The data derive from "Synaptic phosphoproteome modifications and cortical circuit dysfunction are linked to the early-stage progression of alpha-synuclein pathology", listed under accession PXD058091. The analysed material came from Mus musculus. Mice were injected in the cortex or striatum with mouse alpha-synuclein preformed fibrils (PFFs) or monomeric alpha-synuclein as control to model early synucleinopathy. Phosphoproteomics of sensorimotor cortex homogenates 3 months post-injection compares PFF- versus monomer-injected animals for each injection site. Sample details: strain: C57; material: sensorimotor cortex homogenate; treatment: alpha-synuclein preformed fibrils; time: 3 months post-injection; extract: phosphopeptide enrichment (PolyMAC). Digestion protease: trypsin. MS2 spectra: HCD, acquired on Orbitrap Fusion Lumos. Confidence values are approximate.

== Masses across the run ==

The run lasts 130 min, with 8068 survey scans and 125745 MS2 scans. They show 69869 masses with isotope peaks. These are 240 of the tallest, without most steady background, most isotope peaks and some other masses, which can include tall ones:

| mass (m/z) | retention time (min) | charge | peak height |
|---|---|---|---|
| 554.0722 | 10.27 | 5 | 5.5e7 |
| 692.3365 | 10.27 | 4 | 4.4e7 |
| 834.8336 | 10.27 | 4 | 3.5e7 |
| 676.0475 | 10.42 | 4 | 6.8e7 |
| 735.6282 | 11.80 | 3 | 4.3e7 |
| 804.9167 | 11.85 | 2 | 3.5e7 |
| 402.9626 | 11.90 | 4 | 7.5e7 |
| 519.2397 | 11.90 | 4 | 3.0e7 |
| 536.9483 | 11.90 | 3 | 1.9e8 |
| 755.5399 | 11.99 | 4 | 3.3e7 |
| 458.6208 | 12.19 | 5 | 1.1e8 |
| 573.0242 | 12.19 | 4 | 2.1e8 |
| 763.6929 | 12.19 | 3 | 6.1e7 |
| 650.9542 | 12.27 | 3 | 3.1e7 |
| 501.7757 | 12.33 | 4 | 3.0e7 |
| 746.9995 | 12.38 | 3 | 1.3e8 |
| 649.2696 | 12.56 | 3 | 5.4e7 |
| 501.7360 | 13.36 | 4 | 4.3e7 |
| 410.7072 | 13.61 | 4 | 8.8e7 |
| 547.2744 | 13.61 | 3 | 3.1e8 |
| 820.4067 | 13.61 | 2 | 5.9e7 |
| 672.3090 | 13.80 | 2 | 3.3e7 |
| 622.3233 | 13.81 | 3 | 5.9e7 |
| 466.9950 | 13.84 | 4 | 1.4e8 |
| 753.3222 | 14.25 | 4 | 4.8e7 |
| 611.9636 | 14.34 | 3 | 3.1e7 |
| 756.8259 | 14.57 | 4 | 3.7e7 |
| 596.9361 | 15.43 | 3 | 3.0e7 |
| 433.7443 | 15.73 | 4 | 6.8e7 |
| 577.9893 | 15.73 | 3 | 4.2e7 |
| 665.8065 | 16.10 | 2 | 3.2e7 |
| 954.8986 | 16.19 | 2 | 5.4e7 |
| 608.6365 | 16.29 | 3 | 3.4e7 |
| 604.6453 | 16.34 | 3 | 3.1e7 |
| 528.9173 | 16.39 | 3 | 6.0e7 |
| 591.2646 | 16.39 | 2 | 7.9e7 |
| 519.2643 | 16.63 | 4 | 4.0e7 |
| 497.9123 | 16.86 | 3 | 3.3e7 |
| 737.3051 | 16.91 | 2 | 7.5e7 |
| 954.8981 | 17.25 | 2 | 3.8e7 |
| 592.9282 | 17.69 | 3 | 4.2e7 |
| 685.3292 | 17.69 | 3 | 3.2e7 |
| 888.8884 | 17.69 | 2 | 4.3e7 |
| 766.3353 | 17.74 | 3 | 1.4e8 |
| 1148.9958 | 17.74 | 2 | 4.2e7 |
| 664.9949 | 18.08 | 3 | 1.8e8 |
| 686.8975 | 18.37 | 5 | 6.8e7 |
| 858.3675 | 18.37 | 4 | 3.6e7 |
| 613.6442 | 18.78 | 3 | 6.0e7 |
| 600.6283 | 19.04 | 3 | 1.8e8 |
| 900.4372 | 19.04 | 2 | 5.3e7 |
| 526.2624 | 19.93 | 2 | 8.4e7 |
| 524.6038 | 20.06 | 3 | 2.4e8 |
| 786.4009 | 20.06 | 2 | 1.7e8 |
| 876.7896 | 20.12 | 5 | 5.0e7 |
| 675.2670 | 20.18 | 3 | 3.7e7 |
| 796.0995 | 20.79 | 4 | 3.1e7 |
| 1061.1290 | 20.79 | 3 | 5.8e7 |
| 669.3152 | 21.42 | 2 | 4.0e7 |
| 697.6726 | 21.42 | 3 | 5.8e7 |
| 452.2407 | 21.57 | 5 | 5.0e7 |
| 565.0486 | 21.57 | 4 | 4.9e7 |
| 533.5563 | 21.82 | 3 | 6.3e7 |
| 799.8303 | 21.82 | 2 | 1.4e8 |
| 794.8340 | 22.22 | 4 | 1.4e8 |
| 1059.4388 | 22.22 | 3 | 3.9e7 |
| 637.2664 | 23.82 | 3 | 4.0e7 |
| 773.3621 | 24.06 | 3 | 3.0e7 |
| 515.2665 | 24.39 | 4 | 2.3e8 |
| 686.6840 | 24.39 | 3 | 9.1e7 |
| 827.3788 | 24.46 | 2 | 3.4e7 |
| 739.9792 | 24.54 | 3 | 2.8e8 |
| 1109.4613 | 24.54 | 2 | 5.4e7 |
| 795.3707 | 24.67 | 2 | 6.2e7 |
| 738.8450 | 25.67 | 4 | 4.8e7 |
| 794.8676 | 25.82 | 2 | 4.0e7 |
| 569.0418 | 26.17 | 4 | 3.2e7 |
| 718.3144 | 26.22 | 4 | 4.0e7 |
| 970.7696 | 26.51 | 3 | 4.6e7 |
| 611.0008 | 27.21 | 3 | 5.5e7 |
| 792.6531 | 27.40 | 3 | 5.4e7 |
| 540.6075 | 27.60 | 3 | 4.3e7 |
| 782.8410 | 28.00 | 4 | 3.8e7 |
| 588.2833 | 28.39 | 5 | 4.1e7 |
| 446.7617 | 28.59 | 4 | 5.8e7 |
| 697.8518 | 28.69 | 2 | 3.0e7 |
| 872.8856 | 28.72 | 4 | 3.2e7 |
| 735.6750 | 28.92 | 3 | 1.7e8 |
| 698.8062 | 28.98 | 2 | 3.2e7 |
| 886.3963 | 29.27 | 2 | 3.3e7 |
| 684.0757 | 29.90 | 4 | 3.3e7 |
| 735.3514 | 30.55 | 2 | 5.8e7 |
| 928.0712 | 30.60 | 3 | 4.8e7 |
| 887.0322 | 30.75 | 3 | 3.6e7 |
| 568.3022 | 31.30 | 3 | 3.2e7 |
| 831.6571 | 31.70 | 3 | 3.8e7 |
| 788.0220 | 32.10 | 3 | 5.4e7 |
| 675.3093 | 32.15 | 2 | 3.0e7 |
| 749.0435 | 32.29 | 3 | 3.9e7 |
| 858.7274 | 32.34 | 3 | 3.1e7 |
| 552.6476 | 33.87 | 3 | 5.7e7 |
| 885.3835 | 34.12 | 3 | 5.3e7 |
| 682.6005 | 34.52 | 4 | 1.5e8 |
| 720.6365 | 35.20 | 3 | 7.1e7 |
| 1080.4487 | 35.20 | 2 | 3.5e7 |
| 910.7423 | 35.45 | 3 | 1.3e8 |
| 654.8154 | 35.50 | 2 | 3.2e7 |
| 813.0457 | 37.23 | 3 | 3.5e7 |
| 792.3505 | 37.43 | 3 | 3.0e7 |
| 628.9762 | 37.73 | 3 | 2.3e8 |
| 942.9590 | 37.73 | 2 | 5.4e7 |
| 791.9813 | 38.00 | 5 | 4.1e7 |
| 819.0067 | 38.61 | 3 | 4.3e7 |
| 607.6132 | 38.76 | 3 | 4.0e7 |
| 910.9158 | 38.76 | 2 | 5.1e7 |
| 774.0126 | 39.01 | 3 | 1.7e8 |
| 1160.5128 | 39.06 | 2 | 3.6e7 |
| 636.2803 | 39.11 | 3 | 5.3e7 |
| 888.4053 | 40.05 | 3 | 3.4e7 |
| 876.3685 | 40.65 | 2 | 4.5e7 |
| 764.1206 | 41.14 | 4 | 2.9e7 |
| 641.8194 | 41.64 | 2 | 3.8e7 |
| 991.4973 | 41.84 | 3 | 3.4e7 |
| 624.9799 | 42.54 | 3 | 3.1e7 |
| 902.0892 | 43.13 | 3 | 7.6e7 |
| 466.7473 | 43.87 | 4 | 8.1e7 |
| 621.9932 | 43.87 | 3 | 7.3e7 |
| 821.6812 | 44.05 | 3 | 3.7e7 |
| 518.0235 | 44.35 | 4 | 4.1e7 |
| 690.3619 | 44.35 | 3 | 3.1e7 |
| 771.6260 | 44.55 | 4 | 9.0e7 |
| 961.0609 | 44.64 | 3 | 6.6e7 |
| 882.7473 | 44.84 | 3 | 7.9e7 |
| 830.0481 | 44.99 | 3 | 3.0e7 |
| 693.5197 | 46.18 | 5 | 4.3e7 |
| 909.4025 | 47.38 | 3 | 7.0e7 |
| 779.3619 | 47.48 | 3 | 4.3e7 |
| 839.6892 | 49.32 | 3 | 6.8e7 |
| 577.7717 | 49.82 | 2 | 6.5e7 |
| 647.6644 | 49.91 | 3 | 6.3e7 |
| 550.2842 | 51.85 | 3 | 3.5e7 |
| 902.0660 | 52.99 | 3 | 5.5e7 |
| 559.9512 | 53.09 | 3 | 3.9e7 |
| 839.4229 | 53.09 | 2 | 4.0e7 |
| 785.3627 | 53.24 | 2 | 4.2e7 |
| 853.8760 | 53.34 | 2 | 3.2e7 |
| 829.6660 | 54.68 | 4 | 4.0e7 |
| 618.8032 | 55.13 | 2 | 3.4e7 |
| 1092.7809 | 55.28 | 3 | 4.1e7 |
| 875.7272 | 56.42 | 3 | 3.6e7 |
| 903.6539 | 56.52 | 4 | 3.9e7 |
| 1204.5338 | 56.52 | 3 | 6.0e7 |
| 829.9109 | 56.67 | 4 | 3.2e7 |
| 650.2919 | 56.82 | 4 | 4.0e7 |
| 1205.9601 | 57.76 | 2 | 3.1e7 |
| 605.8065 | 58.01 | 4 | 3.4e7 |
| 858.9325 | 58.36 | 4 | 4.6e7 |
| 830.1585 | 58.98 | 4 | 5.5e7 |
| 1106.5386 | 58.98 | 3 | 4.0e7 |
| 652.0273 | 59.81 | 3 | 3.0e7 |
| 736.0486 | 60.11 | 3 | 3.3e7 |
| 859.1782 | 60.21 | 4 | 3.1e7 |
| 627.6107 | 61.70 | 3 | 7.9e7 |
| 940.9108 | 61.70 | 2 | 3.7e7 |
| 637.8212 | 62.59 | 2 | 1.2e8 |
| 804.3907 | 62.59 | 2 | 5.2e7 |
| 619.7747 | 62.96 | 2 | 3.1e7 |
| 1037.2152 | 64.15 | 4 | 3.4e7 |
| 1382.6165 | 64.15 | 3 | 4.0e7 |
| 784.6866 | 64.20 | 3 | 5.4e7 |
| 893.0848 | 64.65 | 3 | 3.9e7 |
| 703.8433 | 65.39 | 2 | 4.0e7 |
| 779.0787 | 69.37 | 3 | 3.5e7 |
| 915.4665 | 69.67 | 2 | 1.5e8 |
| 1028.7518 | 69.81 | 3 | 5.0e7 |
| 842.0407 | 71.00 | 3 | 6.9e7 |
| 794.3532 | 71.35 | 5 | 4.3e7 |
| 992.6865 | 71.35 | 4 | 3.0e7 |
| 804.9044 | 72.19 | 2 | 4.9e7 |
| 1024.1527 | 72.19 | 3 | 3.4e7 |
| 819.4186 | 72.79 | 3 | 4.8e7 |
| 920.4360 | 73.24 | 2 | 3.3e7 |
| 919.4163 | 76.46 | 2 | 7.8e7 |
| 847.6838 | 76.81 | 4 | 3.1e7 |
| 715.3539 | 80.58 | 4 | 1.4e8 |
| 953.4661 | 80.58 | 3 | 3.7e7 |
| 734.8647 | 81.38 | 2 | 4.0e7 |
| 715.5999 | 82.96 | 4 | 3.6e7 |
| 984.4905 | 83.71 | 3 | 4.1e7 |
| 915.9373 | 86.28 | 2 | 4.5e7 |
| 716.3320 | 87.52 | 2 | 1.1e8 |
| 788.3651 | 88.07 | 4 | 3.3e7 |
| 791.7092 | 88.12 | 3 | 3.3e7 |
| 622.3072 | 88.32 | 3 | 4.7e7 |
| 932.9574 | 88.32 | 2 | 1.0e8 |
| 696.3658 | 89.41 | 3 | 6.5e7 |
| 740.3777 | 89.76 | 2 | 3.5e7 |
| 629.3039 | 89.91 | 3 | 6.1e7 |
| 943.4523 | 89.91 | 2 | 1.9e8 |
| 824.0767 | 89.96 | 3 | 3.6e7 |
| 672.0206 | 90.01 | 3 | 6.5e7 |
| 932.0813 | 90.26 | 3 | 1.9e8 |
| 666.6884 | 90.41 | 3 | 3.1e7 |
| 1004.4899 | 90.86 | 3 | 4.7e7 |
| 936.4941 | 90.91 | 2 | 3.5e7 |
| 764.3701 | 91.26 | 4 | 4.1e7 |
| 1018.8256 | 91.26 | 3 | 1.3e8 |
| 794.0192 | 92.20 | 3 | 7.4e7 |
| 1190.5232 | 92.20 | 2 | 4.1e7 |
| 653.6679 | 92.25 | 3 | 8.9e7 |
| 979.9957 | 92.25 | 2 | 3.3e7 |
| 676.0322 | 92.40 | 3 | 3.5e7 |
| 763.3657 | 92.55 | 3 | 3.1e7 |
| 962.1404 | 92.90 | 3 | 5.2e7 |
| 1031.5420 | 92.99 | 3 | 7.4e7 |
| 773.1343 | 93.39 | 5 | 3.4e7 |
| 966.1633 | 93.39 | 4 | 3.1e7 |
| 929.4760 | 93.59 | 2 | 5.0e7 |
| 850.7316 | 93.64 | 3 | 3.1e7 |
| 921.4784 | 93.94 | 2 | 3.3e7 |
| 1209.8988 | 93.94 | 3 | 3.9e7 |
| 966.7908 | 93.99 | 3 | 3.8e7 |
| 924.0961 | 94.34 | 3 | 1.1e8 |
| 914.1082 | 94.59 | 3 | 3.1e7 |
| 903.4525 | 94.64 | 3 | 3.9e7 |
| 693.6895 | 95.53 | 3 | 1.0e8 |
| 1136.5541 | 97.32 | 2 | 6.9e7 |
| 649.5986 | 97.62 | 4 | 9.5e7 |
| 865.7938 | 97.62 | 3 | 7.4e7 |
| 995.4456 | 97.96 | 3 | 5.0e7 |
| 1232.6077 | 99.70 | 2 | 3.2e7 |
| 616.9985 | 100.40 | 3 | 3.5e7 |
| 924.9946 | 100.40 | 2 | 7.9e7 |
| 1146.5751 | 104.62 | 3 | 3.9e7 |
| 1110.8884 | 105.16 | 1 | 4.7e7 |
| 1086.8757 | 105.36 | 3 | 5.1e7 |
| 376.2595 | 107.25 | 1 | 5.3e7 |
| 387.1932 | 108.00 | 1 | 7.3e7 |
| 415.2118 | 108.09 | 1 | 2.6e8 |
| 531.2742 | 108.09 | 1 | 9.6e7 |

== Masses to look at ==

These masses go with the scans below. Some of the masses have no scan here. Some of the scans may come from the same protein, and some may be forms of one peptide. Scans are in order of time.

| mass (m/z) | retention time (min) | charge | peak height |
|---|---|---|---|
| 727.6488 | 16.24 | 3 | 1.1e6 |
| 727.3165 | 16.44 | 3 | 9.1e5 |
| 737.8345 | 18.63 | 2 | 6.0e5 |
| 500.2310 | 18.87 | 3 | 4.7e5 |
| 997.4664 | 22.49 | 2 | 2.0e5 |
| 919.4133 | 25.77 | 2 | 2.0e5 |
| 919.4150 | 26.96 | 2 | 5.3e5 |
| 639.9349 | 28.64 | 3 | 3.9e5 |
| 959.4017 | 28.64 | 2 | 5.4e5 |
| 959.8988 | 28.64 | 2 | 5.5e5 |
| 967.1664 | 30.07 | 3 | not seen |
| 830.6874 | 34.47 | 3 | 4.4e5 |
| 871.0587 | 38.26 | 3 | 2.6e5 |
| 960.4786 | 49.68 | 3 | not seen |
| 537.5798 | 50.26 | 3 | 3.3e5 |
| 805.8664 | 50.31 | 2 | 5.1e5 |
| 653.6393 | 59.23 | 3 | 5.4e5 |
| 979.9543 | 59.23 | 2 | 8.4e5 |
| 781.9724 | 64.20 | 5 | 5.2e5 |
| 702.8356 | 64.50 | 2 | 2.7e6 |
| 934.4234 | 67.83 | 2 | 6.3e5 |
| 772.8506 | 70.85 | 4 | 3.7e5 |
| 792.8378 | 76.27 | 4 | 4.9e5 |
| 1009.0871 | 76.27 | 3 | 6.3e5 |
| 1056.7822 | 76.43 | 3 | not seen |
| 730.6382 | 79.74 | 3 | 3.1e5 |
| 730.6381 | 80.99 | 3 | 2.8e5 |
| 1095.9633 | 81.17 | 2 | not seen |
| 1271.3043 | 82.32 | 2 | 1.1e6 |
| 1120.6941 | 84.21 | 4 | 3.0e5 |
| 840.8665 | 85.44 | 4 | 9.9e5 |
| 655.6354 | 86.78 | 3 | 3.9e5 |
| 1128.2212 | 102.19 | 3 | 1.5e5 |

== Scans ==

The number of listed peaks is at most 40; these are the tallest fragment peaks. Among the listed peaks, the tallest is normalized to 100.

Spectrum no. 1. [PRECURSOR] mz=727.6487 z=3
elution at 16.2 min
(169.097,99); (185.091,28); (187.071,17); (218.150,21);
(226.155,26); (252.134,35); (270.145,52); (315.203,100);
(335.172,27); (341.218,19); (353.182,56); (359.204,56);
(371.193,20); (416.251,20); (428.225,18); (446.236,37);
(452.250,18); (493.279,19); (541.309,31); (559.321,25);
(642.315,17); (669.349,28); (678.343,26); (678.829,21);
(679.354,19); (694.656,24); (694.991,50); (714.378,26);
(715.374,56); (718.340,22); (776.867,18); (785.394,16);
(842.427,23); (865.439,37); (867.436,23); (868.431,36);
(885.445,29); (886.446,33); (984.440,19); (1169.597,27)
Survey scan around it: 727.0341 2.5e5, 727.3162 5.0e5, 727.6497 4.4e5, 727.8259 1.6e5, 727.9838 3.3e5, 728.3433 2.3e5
Peak labels:
359.20 y3
446.24 y4
559.32 y5
428.23 y4-H2O
541.31 y5-H2O
679.35 y6-NH3
776.87 y14-H3PO4²⁺
694.66 parent-H3PO4³⁺
694.99 parent-H3PO4³⁺ M+1
Leading candidate: AGESANTKDS[Phospho]VDDNHLSPSR as its M+1 isotope (25%); AGESANT[Phospho]KDSVDDNHLSPSR as its M+1 isotope (15%); AGESANTKDSVDDNHLS[Phospho]PSR as its M+1 isotope (10%); AGES[Phospho]ANTKDSVDDNHLSPSR as its M+1 isotope (5%)

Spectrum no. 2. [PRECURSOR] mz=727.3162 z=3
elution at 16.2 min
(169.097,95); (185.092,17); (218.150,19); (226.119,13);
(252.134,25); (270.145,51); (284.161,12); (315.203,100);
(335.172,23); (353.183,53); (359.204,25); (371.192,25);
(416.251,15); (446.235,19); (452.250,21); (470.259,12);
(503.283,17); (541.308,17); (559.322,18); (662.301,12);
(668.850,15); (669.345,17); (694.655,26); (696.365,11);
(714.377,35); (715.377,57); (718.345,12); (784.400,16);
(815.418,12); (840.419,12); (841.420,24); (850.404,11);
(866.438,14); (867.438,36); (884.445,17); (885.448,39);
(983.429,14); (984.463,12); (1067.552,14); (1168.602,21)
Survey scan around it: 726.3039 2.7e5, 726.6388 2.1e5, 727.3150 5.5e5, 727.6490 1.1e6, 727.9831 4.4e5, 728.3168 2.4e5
Peak labels:
359.20 y3
446.24 y4
559.32 y5
541.31 y5-H2O
662.30 y12-H3PO4²⁺
694.66 parent-H3PO4³⁺
Leading candidate: AGESANTKDS[Phospho]VDDNHLSPSR (50%); AGES[Phospho]ANTKDSVDDNHLSPSR (5%)

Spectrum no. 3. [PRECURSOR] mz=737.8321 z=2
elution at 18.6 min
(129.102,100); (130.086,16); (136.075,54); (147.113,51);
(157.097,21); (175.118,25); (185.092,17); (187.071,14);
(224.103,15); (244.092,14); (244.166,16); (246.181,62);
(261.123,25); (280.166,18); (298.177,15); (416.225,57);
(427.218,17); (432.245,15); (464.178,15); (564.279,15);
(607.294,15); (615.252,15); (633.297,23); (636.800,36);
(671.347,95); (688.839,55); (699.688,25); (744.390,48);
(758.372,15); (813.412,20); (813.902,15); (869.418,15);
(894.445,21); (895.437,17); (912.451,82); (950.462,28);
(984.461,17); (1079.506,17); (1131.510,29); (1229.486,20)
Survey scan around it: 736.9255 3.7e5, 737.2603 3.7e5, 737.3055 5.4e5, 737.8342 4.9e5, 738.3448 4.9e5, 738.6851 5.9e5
Peak labels:
147.11 y1
246.18 y2
432.25 y4
744.39 y7
185.09 b2
298.18 b3
427.22 b4
564.28 b5
1229.49 b11
615.25 b11²⁺
129.10 y1-H2O
130.09 y1-NH3
813.41 y8-H3PO4
950.46 y9-H3PO4
1079.51 y10-H3PO4
280.17 b3-H2O
633.30 b6-H3PO4
1131.51 b11-H3PO4
157.10 a2
688.84 parent-H3PO4²⁺
187.07 internal AD
Leading candidate: SPLEHS[Phospho]PSQADVK (99%)

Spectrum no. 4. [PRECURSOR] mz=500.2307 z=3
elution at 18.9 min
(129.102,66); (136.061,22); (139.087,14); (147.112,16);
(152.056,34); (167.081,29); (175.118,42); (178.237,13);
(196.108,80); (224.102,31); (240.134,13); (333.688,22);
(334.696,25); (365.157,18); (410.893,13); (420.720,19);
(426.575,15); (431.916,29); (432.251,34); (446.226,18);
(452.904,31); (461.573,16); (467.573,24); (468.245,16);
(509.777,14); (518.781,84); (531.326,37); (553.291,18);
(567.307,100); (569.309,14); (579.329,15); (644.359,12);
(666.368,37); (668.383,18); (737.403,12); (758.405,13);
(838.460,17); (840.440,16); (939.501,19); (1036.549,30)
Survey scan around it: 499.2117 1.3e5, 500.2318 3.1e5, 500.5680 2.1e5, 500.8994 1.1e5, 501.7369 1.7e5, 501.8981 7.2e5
Peak labels:
175.12 y1
531.33 y5
668.38 y6
334.70 y6²⁺
840.44 y8
420.72 y8²⁺
939.50 y9
1036.55 y10
518.78 y10²⁺
509.78 y10-H2O²⁺
553.29 y11-H3PO4²⁺
365.16 b4-H3PO4
467.57 parent-H3PO4³⁺
Leading candidate: HGTS[Phospho]PVGDHGSLVR (95%)

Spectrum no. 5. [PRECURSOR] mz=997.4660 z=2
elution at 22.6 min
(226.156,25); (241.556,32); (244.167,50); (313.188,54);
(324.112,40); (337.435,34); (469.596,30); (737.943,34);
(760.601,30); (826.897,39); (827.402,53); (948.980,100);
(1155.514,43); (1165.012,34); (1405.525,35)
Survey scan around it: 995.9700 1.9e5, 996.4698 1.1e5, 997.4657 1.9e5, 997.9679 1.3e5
Peak labels:
244.17 y2
324.11 b2
226.16 y2-H2O
827.40 y16-NH3²⁺
826.90 b16-H3PO4²⁺
313.19 internal PSK
Leading candidate: RS[Phospho]PSADQSLDDSPSKVPK (50%)

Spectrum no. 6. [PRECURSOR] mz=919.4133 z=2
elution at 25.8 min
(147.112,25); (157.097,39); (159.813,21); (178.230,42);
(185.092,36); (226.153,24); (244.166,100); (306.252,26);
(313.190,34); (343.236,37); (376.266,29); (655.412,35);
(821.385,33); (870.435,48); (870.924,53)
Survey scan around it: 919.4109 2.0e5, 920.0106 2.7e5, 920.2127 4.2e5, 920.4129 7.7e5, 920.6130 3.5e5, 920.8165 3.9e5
Peak labels:
147.11 y1
244.17 y2
343.24 y3
655.41 y6
185.09 b2
226.15 y2-H2O
157.10 a2
Leading candidate: SPSADQSLDDS[Phospho]PSKVPK (80%); SPSADQS[Phospho]LDDSPSKVPK (5%)

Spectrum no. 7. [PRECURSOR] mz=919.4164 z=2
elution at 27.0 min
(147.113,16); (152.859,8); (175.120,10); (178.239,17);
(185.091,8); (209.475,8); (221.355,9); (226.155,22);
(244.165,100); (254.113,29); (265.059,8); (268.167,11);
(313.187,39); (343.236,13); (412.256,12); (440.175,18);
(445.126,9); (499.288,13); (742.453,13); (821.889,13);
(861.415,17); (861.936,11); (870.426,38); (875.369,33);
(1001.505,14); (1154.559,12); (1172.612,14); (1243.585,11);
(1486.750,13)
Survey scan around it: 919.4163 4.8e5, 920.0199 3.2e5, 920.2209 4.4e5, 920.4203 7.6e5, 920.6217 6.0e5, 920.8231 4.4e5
Peak labels:
147.11 y1
244.17 y2
343.24 y3
742.45 y7
1172.61 y11
1486.75 y14
185.09 b2
226.16 y2-H2O
254.11 b3-H3PO4
440.18 b5-H3PO4
870.43 parent-H3PO4²⁺
265.06 internal PS[Phospho]
313.19 internal PSK
412.26 internal PSKV
Leading candidate: SPS[Phospho]ADQSLDDSPSKVPK (60%); S[Phospho]PSADQSLDDSPSKVPK (35%)

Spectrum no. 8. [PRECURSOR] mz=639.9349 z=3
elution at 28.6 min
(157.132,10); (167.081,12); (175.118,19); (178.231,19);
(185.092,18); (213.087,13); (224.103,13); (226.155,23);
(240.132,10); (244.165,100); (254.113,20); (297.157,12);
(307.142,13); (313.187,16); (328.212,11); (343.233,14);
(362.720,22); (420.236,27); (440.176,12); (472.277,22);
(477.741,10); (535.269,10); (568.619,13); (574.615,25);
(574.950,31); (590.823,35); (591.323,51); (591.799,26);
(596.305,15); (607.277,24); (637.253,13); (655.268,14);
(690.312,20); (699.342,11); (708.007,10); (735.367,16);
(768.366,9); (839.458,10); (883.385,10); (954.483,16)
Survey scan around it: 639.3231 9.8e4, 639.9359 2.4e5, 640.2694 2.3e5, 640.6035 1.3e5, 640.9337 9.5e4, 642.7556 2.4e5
Peak labels:
244.17 y2
343.23 y3
328.21 y6²⁺
226.16 y2-H2O
362.72 y7-H3PO4²⁺
839.46 y8-H3PO4
420.24 y8-H3PO4²⁺
954.48 y9-H3PO4
477.74 y9-H3PO4²⁺
699.34 y13-H3PO4²⁺
167.08 b2-H3PO4
254.11 b3-H3PO4
440.18 b5-H3PO4
655.27 b7-H3PO4
768.37 b8-H3PO4
883.39 b9-H3PO4
607.28 parent-H3PO4³⁺
185.09 internal PS
313.19 internal PSK
Leading candidate: S[Phospho]PSADQSLDDS[Phospho]PSKVPK (85%); SPS[Phospho]ADQSLDDS[Phospho]PSKVPK (10%)

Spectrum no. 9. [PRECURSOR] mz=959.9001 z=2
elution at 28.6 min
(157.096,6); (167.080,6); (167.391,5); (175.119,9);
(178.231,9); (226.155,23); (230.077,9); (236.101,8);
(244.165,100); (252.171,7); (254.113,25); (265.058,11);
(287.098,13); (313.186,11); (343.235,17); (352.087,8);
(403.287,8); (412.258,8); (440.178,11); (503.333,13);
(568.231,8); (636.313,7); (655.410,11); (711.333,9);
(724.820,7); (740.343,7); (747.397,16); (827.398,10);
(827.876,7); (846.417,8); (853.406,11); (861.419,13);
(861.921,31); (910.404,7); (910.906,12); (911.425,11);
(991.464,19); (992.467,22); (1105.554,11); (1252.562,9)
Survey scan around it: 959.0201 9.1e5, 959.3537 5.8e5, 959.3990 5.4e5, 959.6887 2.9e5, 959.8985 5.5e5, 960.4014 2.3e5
Peak labels:
244.17 y2
343.24 y3
655.41 y6
1252.56 y11
265.06 b2
352.09 b3
226.16 y2-H2O
167.08 b2-H3PO4
254.11 b3-H3PO4
440.18 b5-H3PO4
568.23 b6-H3PO4
910.40 parent-H3PO4²⁺
313.19 internal PSK
910.91 parent-H3PO4²⁺ M+1
Leading candidate: S[Phospho]PSADQSLDDS[Phospho]PSKVPK as its M+1 isotope (75%); S[Phospho]PSADQS[Phospho]LDDSPSKVPK as its M+1 isotope (15%)

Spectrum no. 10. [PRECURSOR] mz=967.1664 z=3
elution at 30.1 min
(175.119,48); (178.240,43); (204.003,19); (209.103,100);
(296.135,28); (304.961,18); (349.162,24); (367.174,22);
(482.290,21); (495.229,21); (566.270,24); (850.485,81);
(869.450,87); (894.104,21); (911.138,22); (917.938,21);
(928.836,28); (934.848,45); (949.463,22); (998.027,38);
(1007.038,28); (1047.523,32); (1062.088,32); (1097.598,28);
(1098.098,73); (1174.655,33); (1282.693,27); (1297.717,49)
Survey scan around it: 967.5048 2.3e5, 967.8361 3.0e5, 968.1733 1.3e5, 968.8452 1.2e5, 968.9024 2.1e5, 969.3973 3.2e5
Peak labels:
175.12 y1
482.29 y4
850.49 y8
209.10 b2
296.14 b3
367.17 b4
495.23 b5
998.03 y19-H3PO4²⁺
1062.09 y20-H3PO4²⁺
1097.60 y21-H3PO4²⁺
349.16 b4-H2O
Leading candidate: AHSAQIAKPIRPGHYPASS[Phospho]PTAVHAVR (80%); AHSAQIAKPIRPGHYPAS[Phospho]SPTAVHAVR (10%)

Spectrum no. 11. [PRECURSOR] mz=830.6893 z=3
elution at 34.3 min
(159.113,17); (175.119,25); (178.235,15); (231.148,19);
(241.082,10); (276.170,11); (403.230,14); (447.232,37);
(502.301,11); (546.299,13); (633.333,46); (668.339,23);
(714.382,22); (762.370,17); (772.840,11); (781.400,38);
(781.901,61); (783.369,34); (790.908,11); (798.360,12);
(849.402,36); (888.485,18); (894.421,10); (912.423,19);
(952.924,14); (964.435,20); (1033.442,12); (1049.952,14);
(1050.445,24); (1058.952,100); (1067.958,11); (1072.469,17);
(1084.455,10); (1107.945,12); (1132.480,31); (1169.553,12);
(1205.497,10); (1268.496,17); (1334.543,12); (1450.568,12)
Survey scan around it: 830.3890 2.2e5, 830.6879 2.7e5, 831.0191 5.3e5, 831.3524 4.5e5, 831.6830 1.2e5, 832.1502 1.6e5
Peak labels:
175.12 y1
447.23 y4
546.30 y5
633.33 y6
762.37 y7
849.40 y8
964.44 y9
1107.95 y20²⁺
276.17 b2
1033.44 y10-H3PO4
1205.50 y12-H3PO4
1334.54 y13-H3PO4
952.92 y18-H3PO4²⁺
1058.95 y20-H3PO4²⁺
1132.48 y21-H3PO4²⁺
1169.55 b10-H2O
668.34 internal PDRLAD
Leading candidate: KFPDRLADDEGDS[Phospho]DSESVGQSR (99%)

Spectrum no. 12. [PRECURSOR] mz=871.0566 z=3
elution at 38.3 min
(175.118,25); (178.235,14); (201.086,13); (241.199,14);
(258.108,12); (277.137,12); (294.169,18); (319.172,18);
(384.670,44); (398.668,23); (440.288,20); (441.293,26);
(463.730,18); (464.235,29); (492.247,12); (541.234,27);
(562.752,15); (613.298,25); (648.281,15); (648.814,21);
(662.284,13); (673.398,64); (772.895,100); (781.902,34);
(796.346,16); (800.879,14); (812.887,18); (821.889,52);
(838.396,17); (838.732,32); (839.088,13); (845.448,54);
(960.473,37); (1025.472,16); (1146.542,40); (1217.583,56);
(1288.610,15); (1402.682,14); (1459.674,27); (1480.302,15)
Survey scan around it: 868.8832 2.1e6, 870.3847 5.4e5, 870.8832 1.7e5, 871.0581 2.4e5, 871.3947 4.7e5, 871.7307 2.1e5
Peak labels:
175.12 y1
673.40 y7
845.45 y9
960.47 y10
1146.54 y12
1217.58 y13
1288.61 y14
1402.68 y16
1459.67 y17
1025.47 y23²⁺
294.17 b2
398.67 b6²⁺
541.23 b9²⁺
662.28 b13²⁺
277.14 b2-NH3
464.24 b4-H3PO4
463.73 b8-H3PO4²⁺
492.25 b9-H3PO4²⁺
613.30 b13-H3PO4²⁺
648.81 b14-H3PO4²⁺
838.40 parent-H3PO4³⁺
258.11 internal AGE
838.73 parent-H3PO4³⁺ M+1
Leading candidate: HRST[Phospho]PHLDGAGGGAAGEDGDLGLGSAR (60%); HRS[Phospho]TPHLDGAGGGAAGEDGDLGLGSAR (35%)

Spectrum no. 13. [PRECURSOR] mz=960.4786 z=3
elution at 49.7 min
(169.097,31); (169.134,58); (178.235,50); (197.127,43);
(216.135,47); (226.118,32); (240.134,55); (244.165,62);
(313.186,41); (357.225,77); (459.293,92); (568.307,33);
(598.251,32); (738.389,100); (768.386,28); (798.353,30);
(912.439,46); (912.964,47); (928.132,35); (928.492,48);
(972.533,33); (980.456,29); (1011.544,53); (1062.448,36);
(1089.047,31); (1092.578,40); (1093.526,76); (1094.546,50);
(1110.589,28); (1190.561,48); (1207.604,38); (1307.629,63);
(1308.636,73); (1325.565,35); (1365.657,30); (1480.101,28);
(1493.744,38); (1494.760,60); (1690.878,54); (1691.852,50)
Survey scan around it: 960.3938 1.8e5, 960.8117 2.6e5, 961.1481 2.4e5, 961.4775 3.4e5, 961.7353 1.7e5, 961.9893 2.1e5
Peak labels:
459.29 y4
1093.53 y9
1307.63 y11
1493.74 y13
357.23 b3
1062.45 b9
1190.56 b10
1089.05 b19²⁺
738.39 b7-H3PO4
1092.58 b10-H3PO4
313.19 internal PSK
1308.64 y11 M+1
1494.76 y13 M+1
Leading candidate: VTRPNTS[Phospho]PEKPVSVTINFEDEPSKK (70%); VTRPNT[Phospho]SPEKPVSVTINFEDEPSKK (20%)

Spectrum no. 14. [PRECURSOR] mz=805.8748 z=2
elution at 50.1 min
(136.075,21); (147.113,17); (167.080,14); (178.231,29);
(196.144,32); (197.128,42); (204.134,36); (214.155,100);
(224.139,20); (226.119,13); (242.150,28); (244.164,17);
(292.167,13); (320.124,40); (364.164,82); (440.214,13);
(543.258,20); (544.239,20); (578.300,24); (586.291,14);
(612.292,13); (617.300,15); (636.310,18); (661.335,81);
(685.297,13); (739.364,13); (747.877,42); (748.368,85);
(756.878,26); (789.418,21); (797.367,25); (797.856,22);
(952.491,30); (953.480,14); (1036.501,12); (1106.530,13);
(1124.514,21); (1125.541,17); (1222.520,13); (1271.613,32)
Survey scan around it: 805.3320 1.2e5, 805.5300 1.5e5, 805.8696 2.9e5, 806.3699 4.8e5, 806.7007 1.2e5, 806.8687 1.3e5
Peak labels:
147.11 y1
204.13 y2
364.16 y3
578.30 y5
1222.52 y10
685.30 y11²⁺
242.15 b2
661.34 y6-H3PO4
952.49 y8-H3PO4
1271.61 y11-H3PO4
636.31 y11-H3PO4²⁺
224.14 b2-H2O
543.26 b5-H2O
544.24 b5-NH3
1036.50 b9-H3PO4
214.16 a2
756.88 parent-H3PO4²⁺
292.17 internal YK
320.12 internal FGD
136.08 imm(Y)
Leading candidate: QIFGDYKT[Phospho]TIC[Carbamidomethyl]GK (60%); QIFGDYKTT[Phospho]IC[Carbamidomethyl]GK (30%)

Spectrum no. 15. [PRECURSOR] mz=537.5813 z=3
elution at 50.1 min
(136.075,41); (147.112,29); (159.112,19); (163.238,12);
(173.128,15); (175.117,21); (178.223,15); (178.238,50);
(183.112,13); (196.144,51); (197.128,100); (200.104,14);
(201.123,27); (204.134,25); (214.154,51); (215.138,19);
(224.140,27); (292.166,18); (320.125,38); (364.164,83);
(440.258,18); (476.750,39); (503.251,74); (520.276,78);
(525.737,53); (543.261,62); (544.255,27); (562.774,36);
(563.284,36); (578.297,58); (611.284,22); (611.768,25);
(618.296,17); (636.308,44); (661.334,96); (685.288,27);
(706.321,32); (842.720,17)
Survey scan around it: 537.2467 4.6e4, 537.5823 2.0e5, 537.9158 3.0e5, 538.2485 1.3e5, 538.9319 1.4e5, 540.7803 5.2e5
Peak labels:
147.11 y1
204.13 y2
364.16 y3
578.30 y5
525.74 y8²⁺
611.77 y10²⁺
661.33 y6-H3PO4
476.75 y8-H3PO4²⁺
562.77 y10-H3PO4²⁺
636.31 y11-H3PO4²⁺
224.14 b2-H2O
543.26 b5-H2O
706.32 b6-H2O
214.15 a2
197.13 internal TI-H2O
215.14 internal TI
292.17 internal YK
320.13 internal FGD
136.08 imm(Y)
Leading candidate: QIFGDYKT[Phospho]TIC[Carbamidomethyl]GK (75%); QIFGDYKTT[Phospho]IC[Carbamidomethyl]GK (20%)

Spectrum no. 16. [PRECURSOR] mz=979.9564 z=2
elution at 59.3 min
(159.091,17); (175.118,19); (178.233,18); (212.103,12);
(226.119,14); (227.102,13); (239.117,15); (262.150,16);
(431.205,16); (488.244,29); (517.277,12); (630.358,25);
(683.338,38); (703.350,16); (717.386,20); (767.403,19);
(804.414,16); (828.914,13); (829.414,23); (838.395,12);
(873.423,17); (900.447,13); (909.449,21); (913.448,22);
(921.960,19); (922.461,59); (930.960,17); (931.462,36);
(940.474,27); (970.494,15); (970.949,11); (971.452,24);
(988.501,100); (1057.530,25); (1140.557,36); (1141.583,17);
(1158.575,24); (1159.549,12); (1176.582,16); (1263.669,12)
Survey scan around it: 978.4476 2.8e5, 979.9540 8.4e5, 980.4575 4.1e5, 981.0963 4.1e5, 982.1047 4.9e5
Peak labels:
175.12 y1
262.15 y2
630.36 y6
717.39 y7
988.50 y10
838.40 y16²⁺
431.21 b3
703.35 b6
1158.58 y12-H3PO4
873.42 b8-H3PO4
930.96 parent-H3PO4²⁺
970.95 parent-H2O²⁺
971.45 parent-NH3²⁺
517.28 internal PFSGK
159.09 imm(W)
931.46 parent-H3PO4²⁺ M+1
Leading candidate: WPFSGKTS[Phospho]PSSSPASLSR (98%)

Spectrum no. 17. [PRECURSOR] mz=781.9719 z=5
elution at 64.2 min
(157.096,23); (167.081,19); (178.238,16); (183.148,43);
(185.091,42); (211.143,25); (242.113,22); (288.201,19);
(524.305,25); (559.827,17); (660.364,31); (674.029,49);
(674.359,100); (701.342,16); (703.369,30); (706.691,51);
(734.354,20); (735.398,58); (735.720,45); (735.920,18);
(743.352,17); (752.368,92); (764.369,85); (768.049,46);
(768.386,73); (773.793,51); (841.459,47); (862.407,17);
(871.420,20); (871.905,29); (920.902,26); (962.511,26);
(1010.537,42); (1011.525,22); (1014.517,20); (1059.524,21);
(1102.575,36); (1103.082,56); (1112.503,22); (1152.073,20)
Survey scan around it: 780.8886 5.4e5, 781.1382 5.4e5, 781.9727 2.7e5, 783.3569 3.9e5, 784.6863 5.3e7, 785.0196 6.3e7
Peak labels: none
Leading candidate: none found

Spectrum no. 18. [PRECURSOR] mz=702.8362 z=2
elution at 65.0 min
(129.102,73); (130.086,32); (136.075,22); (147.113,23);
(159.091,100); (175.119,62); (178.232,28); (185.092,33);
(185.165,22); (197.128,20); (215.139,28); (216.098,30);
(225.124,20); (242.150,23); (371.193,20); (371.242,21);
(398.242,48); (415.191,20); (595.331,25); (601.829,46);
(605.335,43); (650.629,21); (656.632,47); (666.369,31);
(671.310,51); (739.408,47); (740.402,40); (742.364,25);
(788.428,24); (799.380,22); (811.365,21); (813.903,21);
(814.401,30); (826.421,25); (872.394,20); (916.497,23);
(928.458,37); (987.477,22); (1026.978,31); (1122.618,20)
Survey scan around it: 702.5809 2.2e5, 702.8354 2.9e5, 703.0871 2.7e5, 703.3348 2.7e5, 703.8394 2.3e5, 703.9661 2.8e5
Peak labels: none
Leading candidate: unassigned

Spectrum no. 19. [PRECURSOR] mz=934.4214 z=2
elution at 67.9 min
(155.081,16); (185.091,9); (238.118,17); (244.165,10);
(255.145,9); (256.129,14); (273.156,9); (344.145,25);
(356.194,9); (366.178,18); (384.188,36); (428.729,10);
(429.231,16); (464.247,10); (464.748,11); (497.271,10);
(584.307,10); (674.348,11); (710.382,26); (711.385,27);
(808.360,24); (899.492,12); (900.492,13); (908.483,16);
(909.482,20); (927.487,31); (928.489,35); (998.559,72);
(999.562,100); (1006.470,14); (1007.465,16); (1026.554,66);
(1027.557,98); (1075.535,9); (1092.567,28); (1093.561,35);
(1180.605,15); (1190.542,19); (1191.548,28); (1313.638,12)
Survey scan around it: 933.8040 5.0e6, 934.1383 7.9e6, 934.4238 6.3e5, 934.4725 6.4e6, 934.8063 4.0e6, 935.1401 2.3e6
Peak labels:
674.35 y6
344.15 b3
1313.64 y13-H3PO4
Leading candidate: IDDIPGLSDTS[Phospho]PDLSSR (30%); IDDIPGLS[Phospho]DTSPDLSSR (15%); IDDIPGLSDT[Phospho]SPDLSSR (10%)

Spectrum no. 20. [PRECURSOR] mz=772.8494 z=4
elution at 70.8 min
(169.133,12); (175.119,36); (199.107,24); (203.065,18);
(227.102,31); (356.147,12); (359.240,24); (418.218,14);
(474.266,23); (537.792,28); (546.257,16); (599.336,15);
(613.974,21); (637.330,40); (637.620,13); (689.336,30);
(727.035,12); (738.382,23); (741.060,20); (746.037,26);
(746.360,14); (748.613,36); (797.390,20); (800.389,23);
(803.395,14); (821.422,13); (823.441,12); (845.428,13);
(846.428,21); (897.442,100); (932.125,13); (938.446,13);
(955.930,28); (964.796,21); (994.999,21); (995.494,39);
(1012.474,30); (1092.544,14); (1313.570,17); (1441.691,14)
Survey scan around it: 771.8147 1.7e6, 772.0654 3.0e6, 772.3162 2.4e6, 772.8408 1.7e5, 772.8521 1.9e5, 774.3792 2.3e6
Peak labels:
175.12 y1
359.24 y3
474.27 y4
637.33 y5
800.39 y6
897.44 y7
1012.47 y8
1313.57 y10
1441.69 y11
995.00 y16²⁺
203.07 b2
199.11 internal PE-CO
227.10 internal PE
995.49 y16²⁺ M+1
Leading candidate: SDDSKSSS[Phospho]PEPVTHLKWDDPYYDIAR (55%); SDDSKS[Phospho]SSPEPVTHLKWDDPYYDIAR (10%); SDDS[Phospho]KSSSPEPVTHLKWDDPYYDIAR (10%); SDDSKSS[Phospho]SPEPVTHLKWDDPYYDIAR (10%)

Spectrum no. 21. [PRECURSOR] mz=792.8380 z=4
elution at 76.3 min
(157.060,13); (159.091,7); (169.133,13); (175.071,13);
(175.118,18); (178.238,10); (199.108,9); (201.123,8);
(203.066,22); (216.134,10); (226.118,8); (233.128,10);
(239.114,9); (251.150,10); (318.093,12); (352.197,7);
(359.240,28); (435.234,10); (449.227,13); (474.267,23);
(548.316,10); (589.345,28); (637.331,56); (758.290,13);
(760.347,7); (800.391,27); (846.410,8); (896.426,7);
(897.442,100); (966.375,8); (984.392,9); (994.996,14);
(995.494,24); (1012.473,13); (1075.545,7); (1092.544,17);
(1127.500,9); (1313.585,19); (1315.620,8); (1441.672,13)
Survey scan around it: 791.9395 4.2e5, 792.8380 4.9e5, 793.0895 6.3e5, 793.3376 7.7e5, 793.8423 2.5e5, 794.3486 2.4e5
Peak labels:
175.12 y1
359.24 y3
474.27 y4
637.33 y5
800.39 y6
897.44 y7
449.23 y7²⁺
1012.47 y8
1127.50 y9
1313.59 y10
1441.67 y11
846.41 y13²⁺
995.00 y16²⁺
203.07 b2
318.09 b3
175.07 a2
201.12 internal VT
216.13 internal KS
239.11 internal TH
251.15 internal HL
352.20 internal THL
435.23 internal PVTH
548.32 internal PVTHL
159.09 imm(W)
995.49 y16²⁺ M+1
Leading candidate: SDDS[Phospho]KSSS[Phospho]PEPVTHLKWDDPYYDIAR (30%); SDDSKS[Phospho]SS[Phospho]PEPVTHLKWDDPYYDIAR (25%); SDDSKSS[Phospho]S[Phospho]PEPVTHLKWDDPYYDIAR (25%); SDDS[Phospho]KS[Phospho]SSPEPVTHLKWDDPYYDIAR (5%)

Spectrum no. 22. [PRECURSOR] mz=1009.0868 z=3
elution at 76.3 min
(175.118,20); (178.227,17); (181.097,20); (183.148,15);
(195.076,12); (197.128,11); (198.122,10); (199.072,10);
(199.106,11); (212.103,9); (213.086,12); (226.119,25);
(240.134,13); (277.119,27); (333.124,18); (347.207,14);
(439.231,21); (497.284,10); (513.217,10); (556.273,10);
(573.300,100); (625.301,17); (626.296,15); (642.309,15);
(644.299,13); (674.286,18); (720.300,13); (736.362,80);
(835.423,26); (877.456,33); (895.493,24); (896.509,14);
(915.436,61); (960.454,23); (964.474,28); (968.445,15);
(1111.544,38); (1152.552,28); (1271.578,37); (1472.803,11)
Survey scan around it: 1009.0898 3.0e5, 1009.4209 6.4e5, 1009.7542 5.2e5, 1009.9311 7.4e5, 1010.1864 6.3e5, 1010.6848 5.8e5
Peak labels:
175.12 y1
347.21 y3
573.30 y5
736.36 y6
835.42 y7
964.47 y8
1111.54 y9
556.27 y9²⁺
1271.58 y10
333.12 b3
644.30 b6
513.22 b5-H2O
626.30 b6-H2O
181.10 internal PT-H2O
199.11 internal PT
213.09 internal DP
277.12 internal FE
642.31 internal PTITND
Leading candidate: TAC[Carbamidomethyl]PTITNDPDC[Carbamidomethyl]QS[Phospho]LC[Carbamidomethyl]FEVYPETAR (70%); TAC[Carbamidomethyl]PT[Phospho]ITNDPDC[Carbamidomethyl]QSLC[Carbamidomethyl]FEVYPETAR (10%); TAC[Carbamidomethyl]PTIT[Phospho]NDPDC[Carbamidomethyl]QSLC[Carbamidomethyl]FEVYPETAR (10%)

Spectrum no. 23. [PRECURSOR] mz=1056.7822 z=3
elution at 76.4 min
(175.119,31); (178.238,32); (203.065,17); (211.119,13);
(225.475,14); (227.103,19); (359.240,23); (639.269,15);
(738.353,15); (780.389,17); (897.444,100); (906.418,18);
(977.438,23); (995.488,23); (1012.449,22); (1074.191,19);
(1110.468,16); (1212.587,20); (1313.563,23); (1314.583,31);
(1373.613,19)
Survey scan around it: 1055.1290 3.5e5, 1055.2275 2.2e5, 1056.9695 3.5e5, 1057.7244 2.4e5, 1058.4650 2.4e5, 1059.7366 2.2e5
Peak labels:
175.12 y1
359.24 y3
897.44 y7
1313.56 y10
203.07 b2
1110.47 y9-NH3
1373.61 y22-H2O²⁺
227.10 internal PE
Leading candidate: SDDSKSS[Phospho]S[Phospho]PEPVTHLKWDDPYYDIAR (10%); SDDSKS[Phospho]SS[Phospho]PEPVTHLKWDDPYYDIAR (10%); SDDS[Phospho]KSSS[Phospho]PEPVTHLKWDDPYYDIAR (10%); SDDSKSSS[Phospho]PEPVT[Phospho]HLKWDDPYYDIAR (10%)

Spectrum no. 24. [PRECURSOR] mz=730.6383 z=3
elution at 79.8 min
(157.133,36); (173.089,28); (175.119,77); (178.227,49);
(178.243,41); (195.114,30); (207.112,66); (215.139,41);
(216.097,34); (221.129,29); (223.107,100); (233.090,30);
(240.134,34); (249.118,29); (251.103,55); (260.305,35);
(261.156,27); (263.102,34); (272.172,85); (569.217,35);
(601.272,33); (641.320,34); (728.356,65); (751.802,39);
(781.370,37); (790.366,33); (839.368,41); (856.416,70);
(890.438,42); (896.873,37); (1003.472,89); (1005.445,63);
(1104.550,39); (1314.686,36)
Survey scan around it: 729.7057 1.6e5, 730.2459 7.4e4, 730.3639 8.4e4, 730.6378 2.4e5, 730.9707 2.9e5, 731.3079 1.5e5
Peak labels:
175.12 y1
272.17 y2
839.37 y14²⁺
896.87 y15²⁺
251.10 b2
641.32 y5-H3PO4
728.36 y6-H3PO4
856.42 y7-H3PO4
1003.47 y8-H3PO4
790.37 y14-H3PO4²⁺
233.09 b2-H2O
223.11 a2
216.10 internal QS
263.10 internal FD
Leading candidate: YSFDGDYGALFQSHS[Phospho]YPR (90%); YSFDGDYGALFQS[Phospho]HSYPR (10%)

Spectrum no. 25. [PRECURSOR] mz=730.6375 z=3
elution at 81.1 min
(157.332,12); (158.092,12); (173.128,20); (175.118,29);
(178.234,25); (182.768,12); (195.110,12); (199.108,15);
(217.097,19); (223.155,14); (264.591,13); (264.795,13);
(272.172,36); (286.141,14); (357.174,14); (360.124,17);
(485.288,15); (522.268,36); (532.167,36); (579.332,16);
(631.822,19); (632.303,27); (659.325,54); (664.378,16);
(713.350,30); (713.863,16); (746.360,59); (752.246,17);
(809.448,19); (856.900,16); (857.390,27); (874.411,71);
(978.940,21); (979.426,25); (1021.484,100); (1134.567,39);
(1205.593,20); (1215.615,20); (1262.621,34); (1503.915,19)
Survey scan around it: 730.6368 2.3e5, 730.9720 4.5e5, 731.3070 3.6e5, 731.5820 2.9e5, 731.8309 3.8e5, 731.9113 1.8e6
Peak labels:
175.12 y1
272.17 y2
522.27 y4
659.33 y5
746.36 y6
874.41 y7
1021.48 y8
1134.57 y9
1205.59 y10
1262.62 y11
631.82 y11²⁺
713.35 y12²⁺
856.90 y15²⁺
158.09 y1-NH3
857.39 y7-NH3
Leading candidate: YS[Phospho]FDGDYGALFQSHSYPR (99%)

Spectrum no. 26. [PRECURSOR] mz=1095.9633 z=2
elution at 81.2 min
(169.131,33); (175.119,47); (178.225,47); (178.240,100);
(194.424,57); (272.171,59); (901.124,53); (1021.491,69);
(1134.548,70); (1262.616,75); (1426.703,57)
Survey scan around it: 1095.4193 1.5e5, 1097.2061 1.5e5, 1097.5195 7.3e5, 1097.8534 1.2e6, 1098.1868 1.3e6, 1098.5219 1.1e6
Peak labels:
175.12 y1
272.17 y2
1021.49 y8
1134.55 y9
1262.62 y11
Leading candidate: YS[Phospho]FDGDYGALFQSHSYPR as its M+1 isotope (30%); YSFDGDY[Phospho]GALFQSHSYPR as its M+1 isotope (10%)

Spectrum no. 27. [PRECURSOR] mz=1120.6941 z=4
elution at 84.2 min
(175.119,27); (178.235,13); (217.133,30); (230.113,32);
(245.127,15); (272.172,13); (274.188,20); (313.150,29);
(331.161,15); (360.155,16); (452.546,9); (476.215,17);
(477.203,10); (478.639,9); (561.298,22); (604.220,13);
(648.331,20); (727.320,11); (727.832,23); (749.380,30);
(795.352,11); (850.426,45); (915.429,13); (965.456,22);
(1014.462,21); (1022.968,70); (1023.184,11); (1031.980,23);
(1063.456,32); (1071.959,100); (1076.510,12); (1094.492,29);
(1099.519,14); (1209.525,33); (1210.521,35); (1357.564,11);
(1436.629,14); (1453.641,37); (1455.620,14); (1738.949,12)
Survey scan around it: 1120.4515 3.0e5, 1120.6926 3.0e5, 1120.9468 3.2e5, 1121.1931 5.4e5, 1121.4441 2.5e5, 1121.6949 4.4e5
Peak labels:
175.12 y1
274.19 y2
561.30 y5
648.33 y6
749.38 y7
850.43 y8
965.46 y9
1094.49 y10
1209.53 y11
1453.64 y13
727.32 y13²⁺
230.11 b2
331.16 b3
1436.63 y13-NH3
313.15 b3-H2O
476.22 b4-H2O
477.20 b4-NH3
217.13 internal PF-CO
245.13 internal PF
360.16 internal PFD
604.22 internal PFDED
1210.52 y11 M+1
Leading candidate: TQTYPTDWS[Phospho]DDESNNPFSSTDANGDSNPFDEDTTSGTEVR (25%); TQTYPTDWSDDES[Phospho]NNPFSSTDANGDSNPFDEDTTSGTEVR (15%); TQTYPTDWSDDESNNPFS[Phospho]STDANGDSNPFDEDTTSGTEVR (15%); TQTYPTDWSDDESNNPFSS[Phospho]TDANGDSNPFDEDTTSGTEVR (15%)

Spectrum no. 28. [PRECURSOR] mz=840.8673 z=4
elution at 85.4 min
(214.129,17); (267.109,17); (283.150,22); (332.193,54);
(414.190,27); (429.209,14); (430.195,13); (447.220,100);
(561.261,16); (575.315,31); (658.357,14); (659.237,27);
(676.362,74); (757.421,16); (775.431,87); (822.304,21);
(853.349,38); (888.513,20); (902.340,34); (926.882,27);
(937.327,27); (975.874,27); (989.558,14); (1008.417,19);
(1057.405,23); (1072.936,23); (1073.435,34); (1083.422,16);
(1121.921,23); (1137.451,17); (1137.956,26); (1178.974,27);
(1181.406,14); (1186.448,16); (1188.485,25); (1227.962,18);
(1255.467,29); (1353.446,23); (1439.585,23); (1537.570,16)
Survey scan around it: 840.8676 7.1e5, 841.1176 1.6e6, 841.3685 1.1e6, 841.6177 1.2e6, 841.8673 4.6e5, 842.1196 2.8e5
Peak labels:
332.19 y3
447.22 y4
575.32 y5
676.36 y6
775.43 y7
888.51 y8
989.56 y9
214.13 b2
659.24 b5
822.30 b6
937.33 b7
1181.41 b9
1353.45 b11
1537.57 b13
902.34 b15²⁺
975.87 b16²⁺
1057.41 b17²⁺
1121.92 b18²⁺
1186.45 b19²⁺
429.21 y4-H2O
430.20 y4-NH3
658.36 y6-H2O
757.42 y7-H2O
283.15 b3-H3PO4
414.19 b4-H3PO4
561.26 b5-H3PO4
1083.42 b9-H3PO4
1255.47 b11-H3PO4
1439.59 b13-H3PO4
853.35 b15-H3PO4²⁺
926.88 b16-H3PO4²⁺
1008.42 b17-H3PO4²⁺
1072.94 b18-H3PO4²⁺
1137.45 b19-H3PO4²⁺
1227.96 b20-H2O²⁺
267.11 internal HE
1073.44 b18-H3PO4²⁺ M+1
1137.96 b19-H3PO4²⁺ M+1
Leading candidate: RGS[Phospho]MFYDEDGDLAHEFYEETIVTKN[Deamidated]GQK (90%)

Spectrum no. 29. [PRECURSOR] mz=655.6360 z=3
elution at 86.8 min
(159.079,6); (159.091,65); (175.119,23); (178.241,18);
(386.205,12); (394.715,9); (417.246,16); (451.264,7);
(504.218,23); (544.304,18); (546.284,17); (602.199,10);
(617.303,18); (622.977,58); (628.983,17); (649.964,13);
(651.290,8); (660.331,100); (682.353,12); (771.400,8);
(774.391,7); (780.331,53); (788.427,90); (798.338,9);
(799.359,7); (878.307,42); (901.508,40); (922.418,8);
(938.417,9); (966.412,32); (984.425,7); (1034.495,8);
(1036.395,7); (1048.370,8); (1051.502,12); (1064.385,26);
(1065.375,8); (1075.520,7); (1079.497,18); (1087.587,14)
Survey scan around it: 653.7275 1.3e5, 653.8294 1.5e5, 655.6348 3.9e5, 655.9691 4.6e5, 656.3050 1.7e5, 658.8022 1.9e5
Peak labels:
175.12 y1
417.25 y3
546.28 y4
660.33 y5
788.43 y6
394.72 y6²⁺
901.51 y7
1087.59 y8
544.30 y8²⁺
682.35 y10²⁺
602.20 b4
878.31 b6
1064.39 b7
771.40 y6-NH3
386.21 y6-NH3²⁺
504.22 b4-H3PO4
651.29 b5-H3PO4
780.33 b6-H3PO4
966.41 b7-H3PO4
1079.50 b8-H3PO4
1036.40 a7
622.98 parent-H3PO4³⁺
649.96 parent-NH3³⁺
159.09 imm(W)
Leading candidate: RYS[Phospho]DFEWLKNELER (99%)

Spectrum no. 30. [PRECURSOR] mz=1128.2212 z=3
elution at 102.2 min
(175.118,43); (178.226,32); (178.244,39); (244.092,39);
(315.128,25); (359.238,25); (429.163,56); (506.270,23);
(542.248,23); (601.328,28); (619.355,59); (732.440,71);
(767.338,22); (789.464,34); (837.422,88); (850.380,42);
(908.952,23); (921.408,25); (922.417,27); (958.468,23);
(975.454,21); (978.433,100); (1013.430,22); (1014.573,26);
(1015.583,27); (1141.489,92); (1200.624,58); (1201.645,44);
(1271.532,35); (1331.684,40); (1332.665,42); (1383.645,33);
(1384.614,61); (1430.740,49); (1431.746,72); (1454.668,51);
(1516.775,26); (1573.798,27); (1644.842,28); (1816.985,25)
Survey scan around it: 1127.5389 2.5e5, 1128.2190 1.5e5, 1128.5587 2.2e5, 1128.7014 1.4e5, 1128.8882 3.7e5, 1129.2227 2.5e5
Peak labels:
175.12 y1
359.24 y3
850.38 y7
921.41 y8
978.43 y9
1141.49 y10
1383.65 y12
1454.67 y13
506.27 b5
619.36 b6
732.44 b7
789.46 b8
1014.57 b11
1200.62 b13
1331.68 b14
1430.74 b15
837.42 b17²⁺
244.09 internal NE
315.13 internal NEA
922.42 y8 M+1
1015.58 b11 M+1
1431.75 b15 M+1
Leading candidate: [Formyl]-VLGAHILGPGAGEMVNEAALALEYGASC[Carbamidomethyl]EDIAR (65%)

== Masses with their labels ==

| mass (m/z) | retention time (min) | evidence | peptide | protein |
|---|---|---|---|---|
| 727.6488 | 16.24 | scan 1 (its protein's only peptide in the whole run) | AGESANTKDS[Phospho]VDDNHLSPSR as its M+1 isotope (only a guess) | Kcnb2, if the peptide is right (rests on one peptide) |
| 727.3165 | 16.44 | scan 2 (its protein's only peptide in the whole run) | AGESANTKDS[Phospho]VDDNHLSPSR (only a guess) | Kcnb2, if the peptide is right (rests on one peptide) |
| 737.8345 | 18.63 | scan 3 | SPLEHS[Phospho]PSQADVK | Kcnh5 |
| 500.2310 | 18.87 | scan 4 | HGTS[Phospho]PVGDHGSLVR | Kcnq2 (or a close relative) |
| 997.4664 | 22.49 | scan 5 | RS[Phospho]PSADQSLDDSPSKVPK (only a guess) | Kcnq2 (or a close relative), if the peptide is right |
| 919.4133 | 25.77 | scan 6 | SPSADQSLDDS[Phospho]PSKVPK (site uncertain) | Kcnq2 (or a close relative) |
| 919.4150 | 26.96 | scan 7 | SPS[Phospho]ADQSLDDSPSKVPK (site uncertain) | Kcnq2 (or a close relative) |
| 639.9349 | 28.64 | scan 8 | S[Phospho]PSADQSLDDS[Phospho]PSKVPK (site uncertain) | Kcnq2 (or a close relative) |
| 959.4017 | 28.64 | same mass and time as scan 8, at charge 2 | S[Phospho]PSADQSLDDS[Phospho]PSKVPK (site uncertain) | Kcnq2 (or a close relative) |
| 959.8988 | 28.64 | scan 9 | S[Phospho]PSADQSLDDS[Phospho]PSKVPK as its M+1 isotope (site uncertain) | Kcnq2 (or a close relative) |
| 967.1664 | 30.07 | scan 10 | AHSAQIAKPIRPGHYPASS[Phospho]PTAVHAVR (site uncertain) | Kif5c |
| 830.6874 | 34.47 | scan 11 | KFPDRLADDEGDS[Phospho]DSESVGQSR | Baz1b |
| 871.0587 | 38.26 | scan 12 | HRST[Phospho]PHLDGAGGGAAGEDGDLGLGSAR (site uncertain) | Lrfn1 |
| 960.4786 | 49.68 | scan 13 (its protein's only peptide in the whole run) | VTRPNTS[Phospho]PEKPVSVTINFEDEPSKK (site uncertain) | Slc4a7 (rests on one peptide) |
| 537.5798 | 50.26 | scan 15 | QIFGDYKT[Phospho]TIC[Carbamidomethyl]GK (site uncertain) | Plp1 |
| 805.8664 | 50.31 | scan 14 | QIFGDYKT[Phospho]TIC[Carbamidomethyl]GK (site uncertain) | Plp1 |
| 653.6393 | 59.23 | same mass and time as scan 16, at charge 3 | WPFSGKTS[Phospho]PSSSPASLSR | Pcyt1a |
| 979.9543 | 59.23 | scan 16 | WPFSGKTS[Phospho]PSSSPASLSR | Pcyt1a |
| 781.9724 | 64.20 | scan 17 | unknown | - |
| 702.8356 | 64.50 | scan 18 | unknown | - |
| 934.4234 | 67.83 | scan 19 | IDDIPGLSDTS[Phospho]PDLSSR (only a guess) | Slc12a6, if the peptide is right |
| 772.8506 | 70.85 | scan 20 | SDDSKSSS[Phospho]PEPVTHLKWDDPYYDIAR (site uncertain) | Arhgap1 |
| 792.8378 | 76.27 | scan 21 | SDDS[Phospho]KSSS[Phospho]PEPVTHLKWDDPYYDIAR (site uncertain) | Arhgap1 |
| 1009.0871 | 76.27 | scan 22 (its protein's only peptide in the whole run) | TAC[Carbamidomethyl]PTITNDPDC[Carbamidomethyl]QS[Phospho]LC[Carbamidomethyl]FEVYPETAR (site uncertain) | Slc24a2 (or a close relative) (rests on one peptide) |
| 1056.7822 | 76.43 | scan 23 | SDDSKSS[Phospho]S[Phospho]PEPVTHLKWDDPYYDIAR (only a guess) | Arhgap1, if the peptide is right |
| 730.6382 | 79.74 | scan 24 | YSFDGDYGALFQSHS[Phospho]YPR (site uncertain) | Lrfn1 |
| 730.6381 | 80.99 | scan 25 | YS[Phospho]FDGDYGALFQSHSYPR | Lrfn1 |
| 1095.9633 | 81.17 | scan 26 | YS[Phospho]FDGDYGALFQSHSYPR as its M+1 isotope (only a guess) | Lrfn1, if the peptide is right |
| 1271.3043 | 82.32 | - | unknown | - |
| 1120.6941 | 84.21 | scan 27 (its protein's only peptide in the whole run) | TQTYPTDWS[Phospho]DDESNNPFSSTDANGDSNPFDEDTTSGTEVR (only a guess) | Pacsin2, if the peptide is right (rests on one peptide) |
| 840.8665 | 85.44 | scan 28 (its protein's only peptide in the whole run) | RGS[Phospho]MFYDEDGDLAHEFYEETIVTKN[Deamidated]GQK | Tusc2 (rests on one peptide) |
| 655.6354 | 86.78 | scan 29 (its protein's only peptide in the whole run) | RYS[Phospho]DFEWLKNELER | Snx12 (rests on one peptide) |
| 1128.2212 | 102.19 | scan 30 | [Formyl]-VLGAHILGPGAGEMVNEAALALEYGASC[Carbamidomethyl]EDIAR (uncertain) | Dld, if the peptide is right |

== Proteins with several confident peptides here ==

- Scans 4, 6, 7, 8 and 9: 2 peptides of Isoform 12 of Potassium voltage-gated channel subfamily KQT member 2 (Kcnq2, Q9Z351-12). These scans cover residues 466-482 and 726-739 of its 870 residues. Each could also come from a close relative. Scan 5 may belong here too.
- Scans 12, 24 and 25: 2 peptides of Leucine-rich repeat and fibronectin type III domain-containing protein 1 (Lrfn1, Q2WF71). These scans cover residues 699-716 and 724-750 of its 766 residues. Scan 26 may belong here too.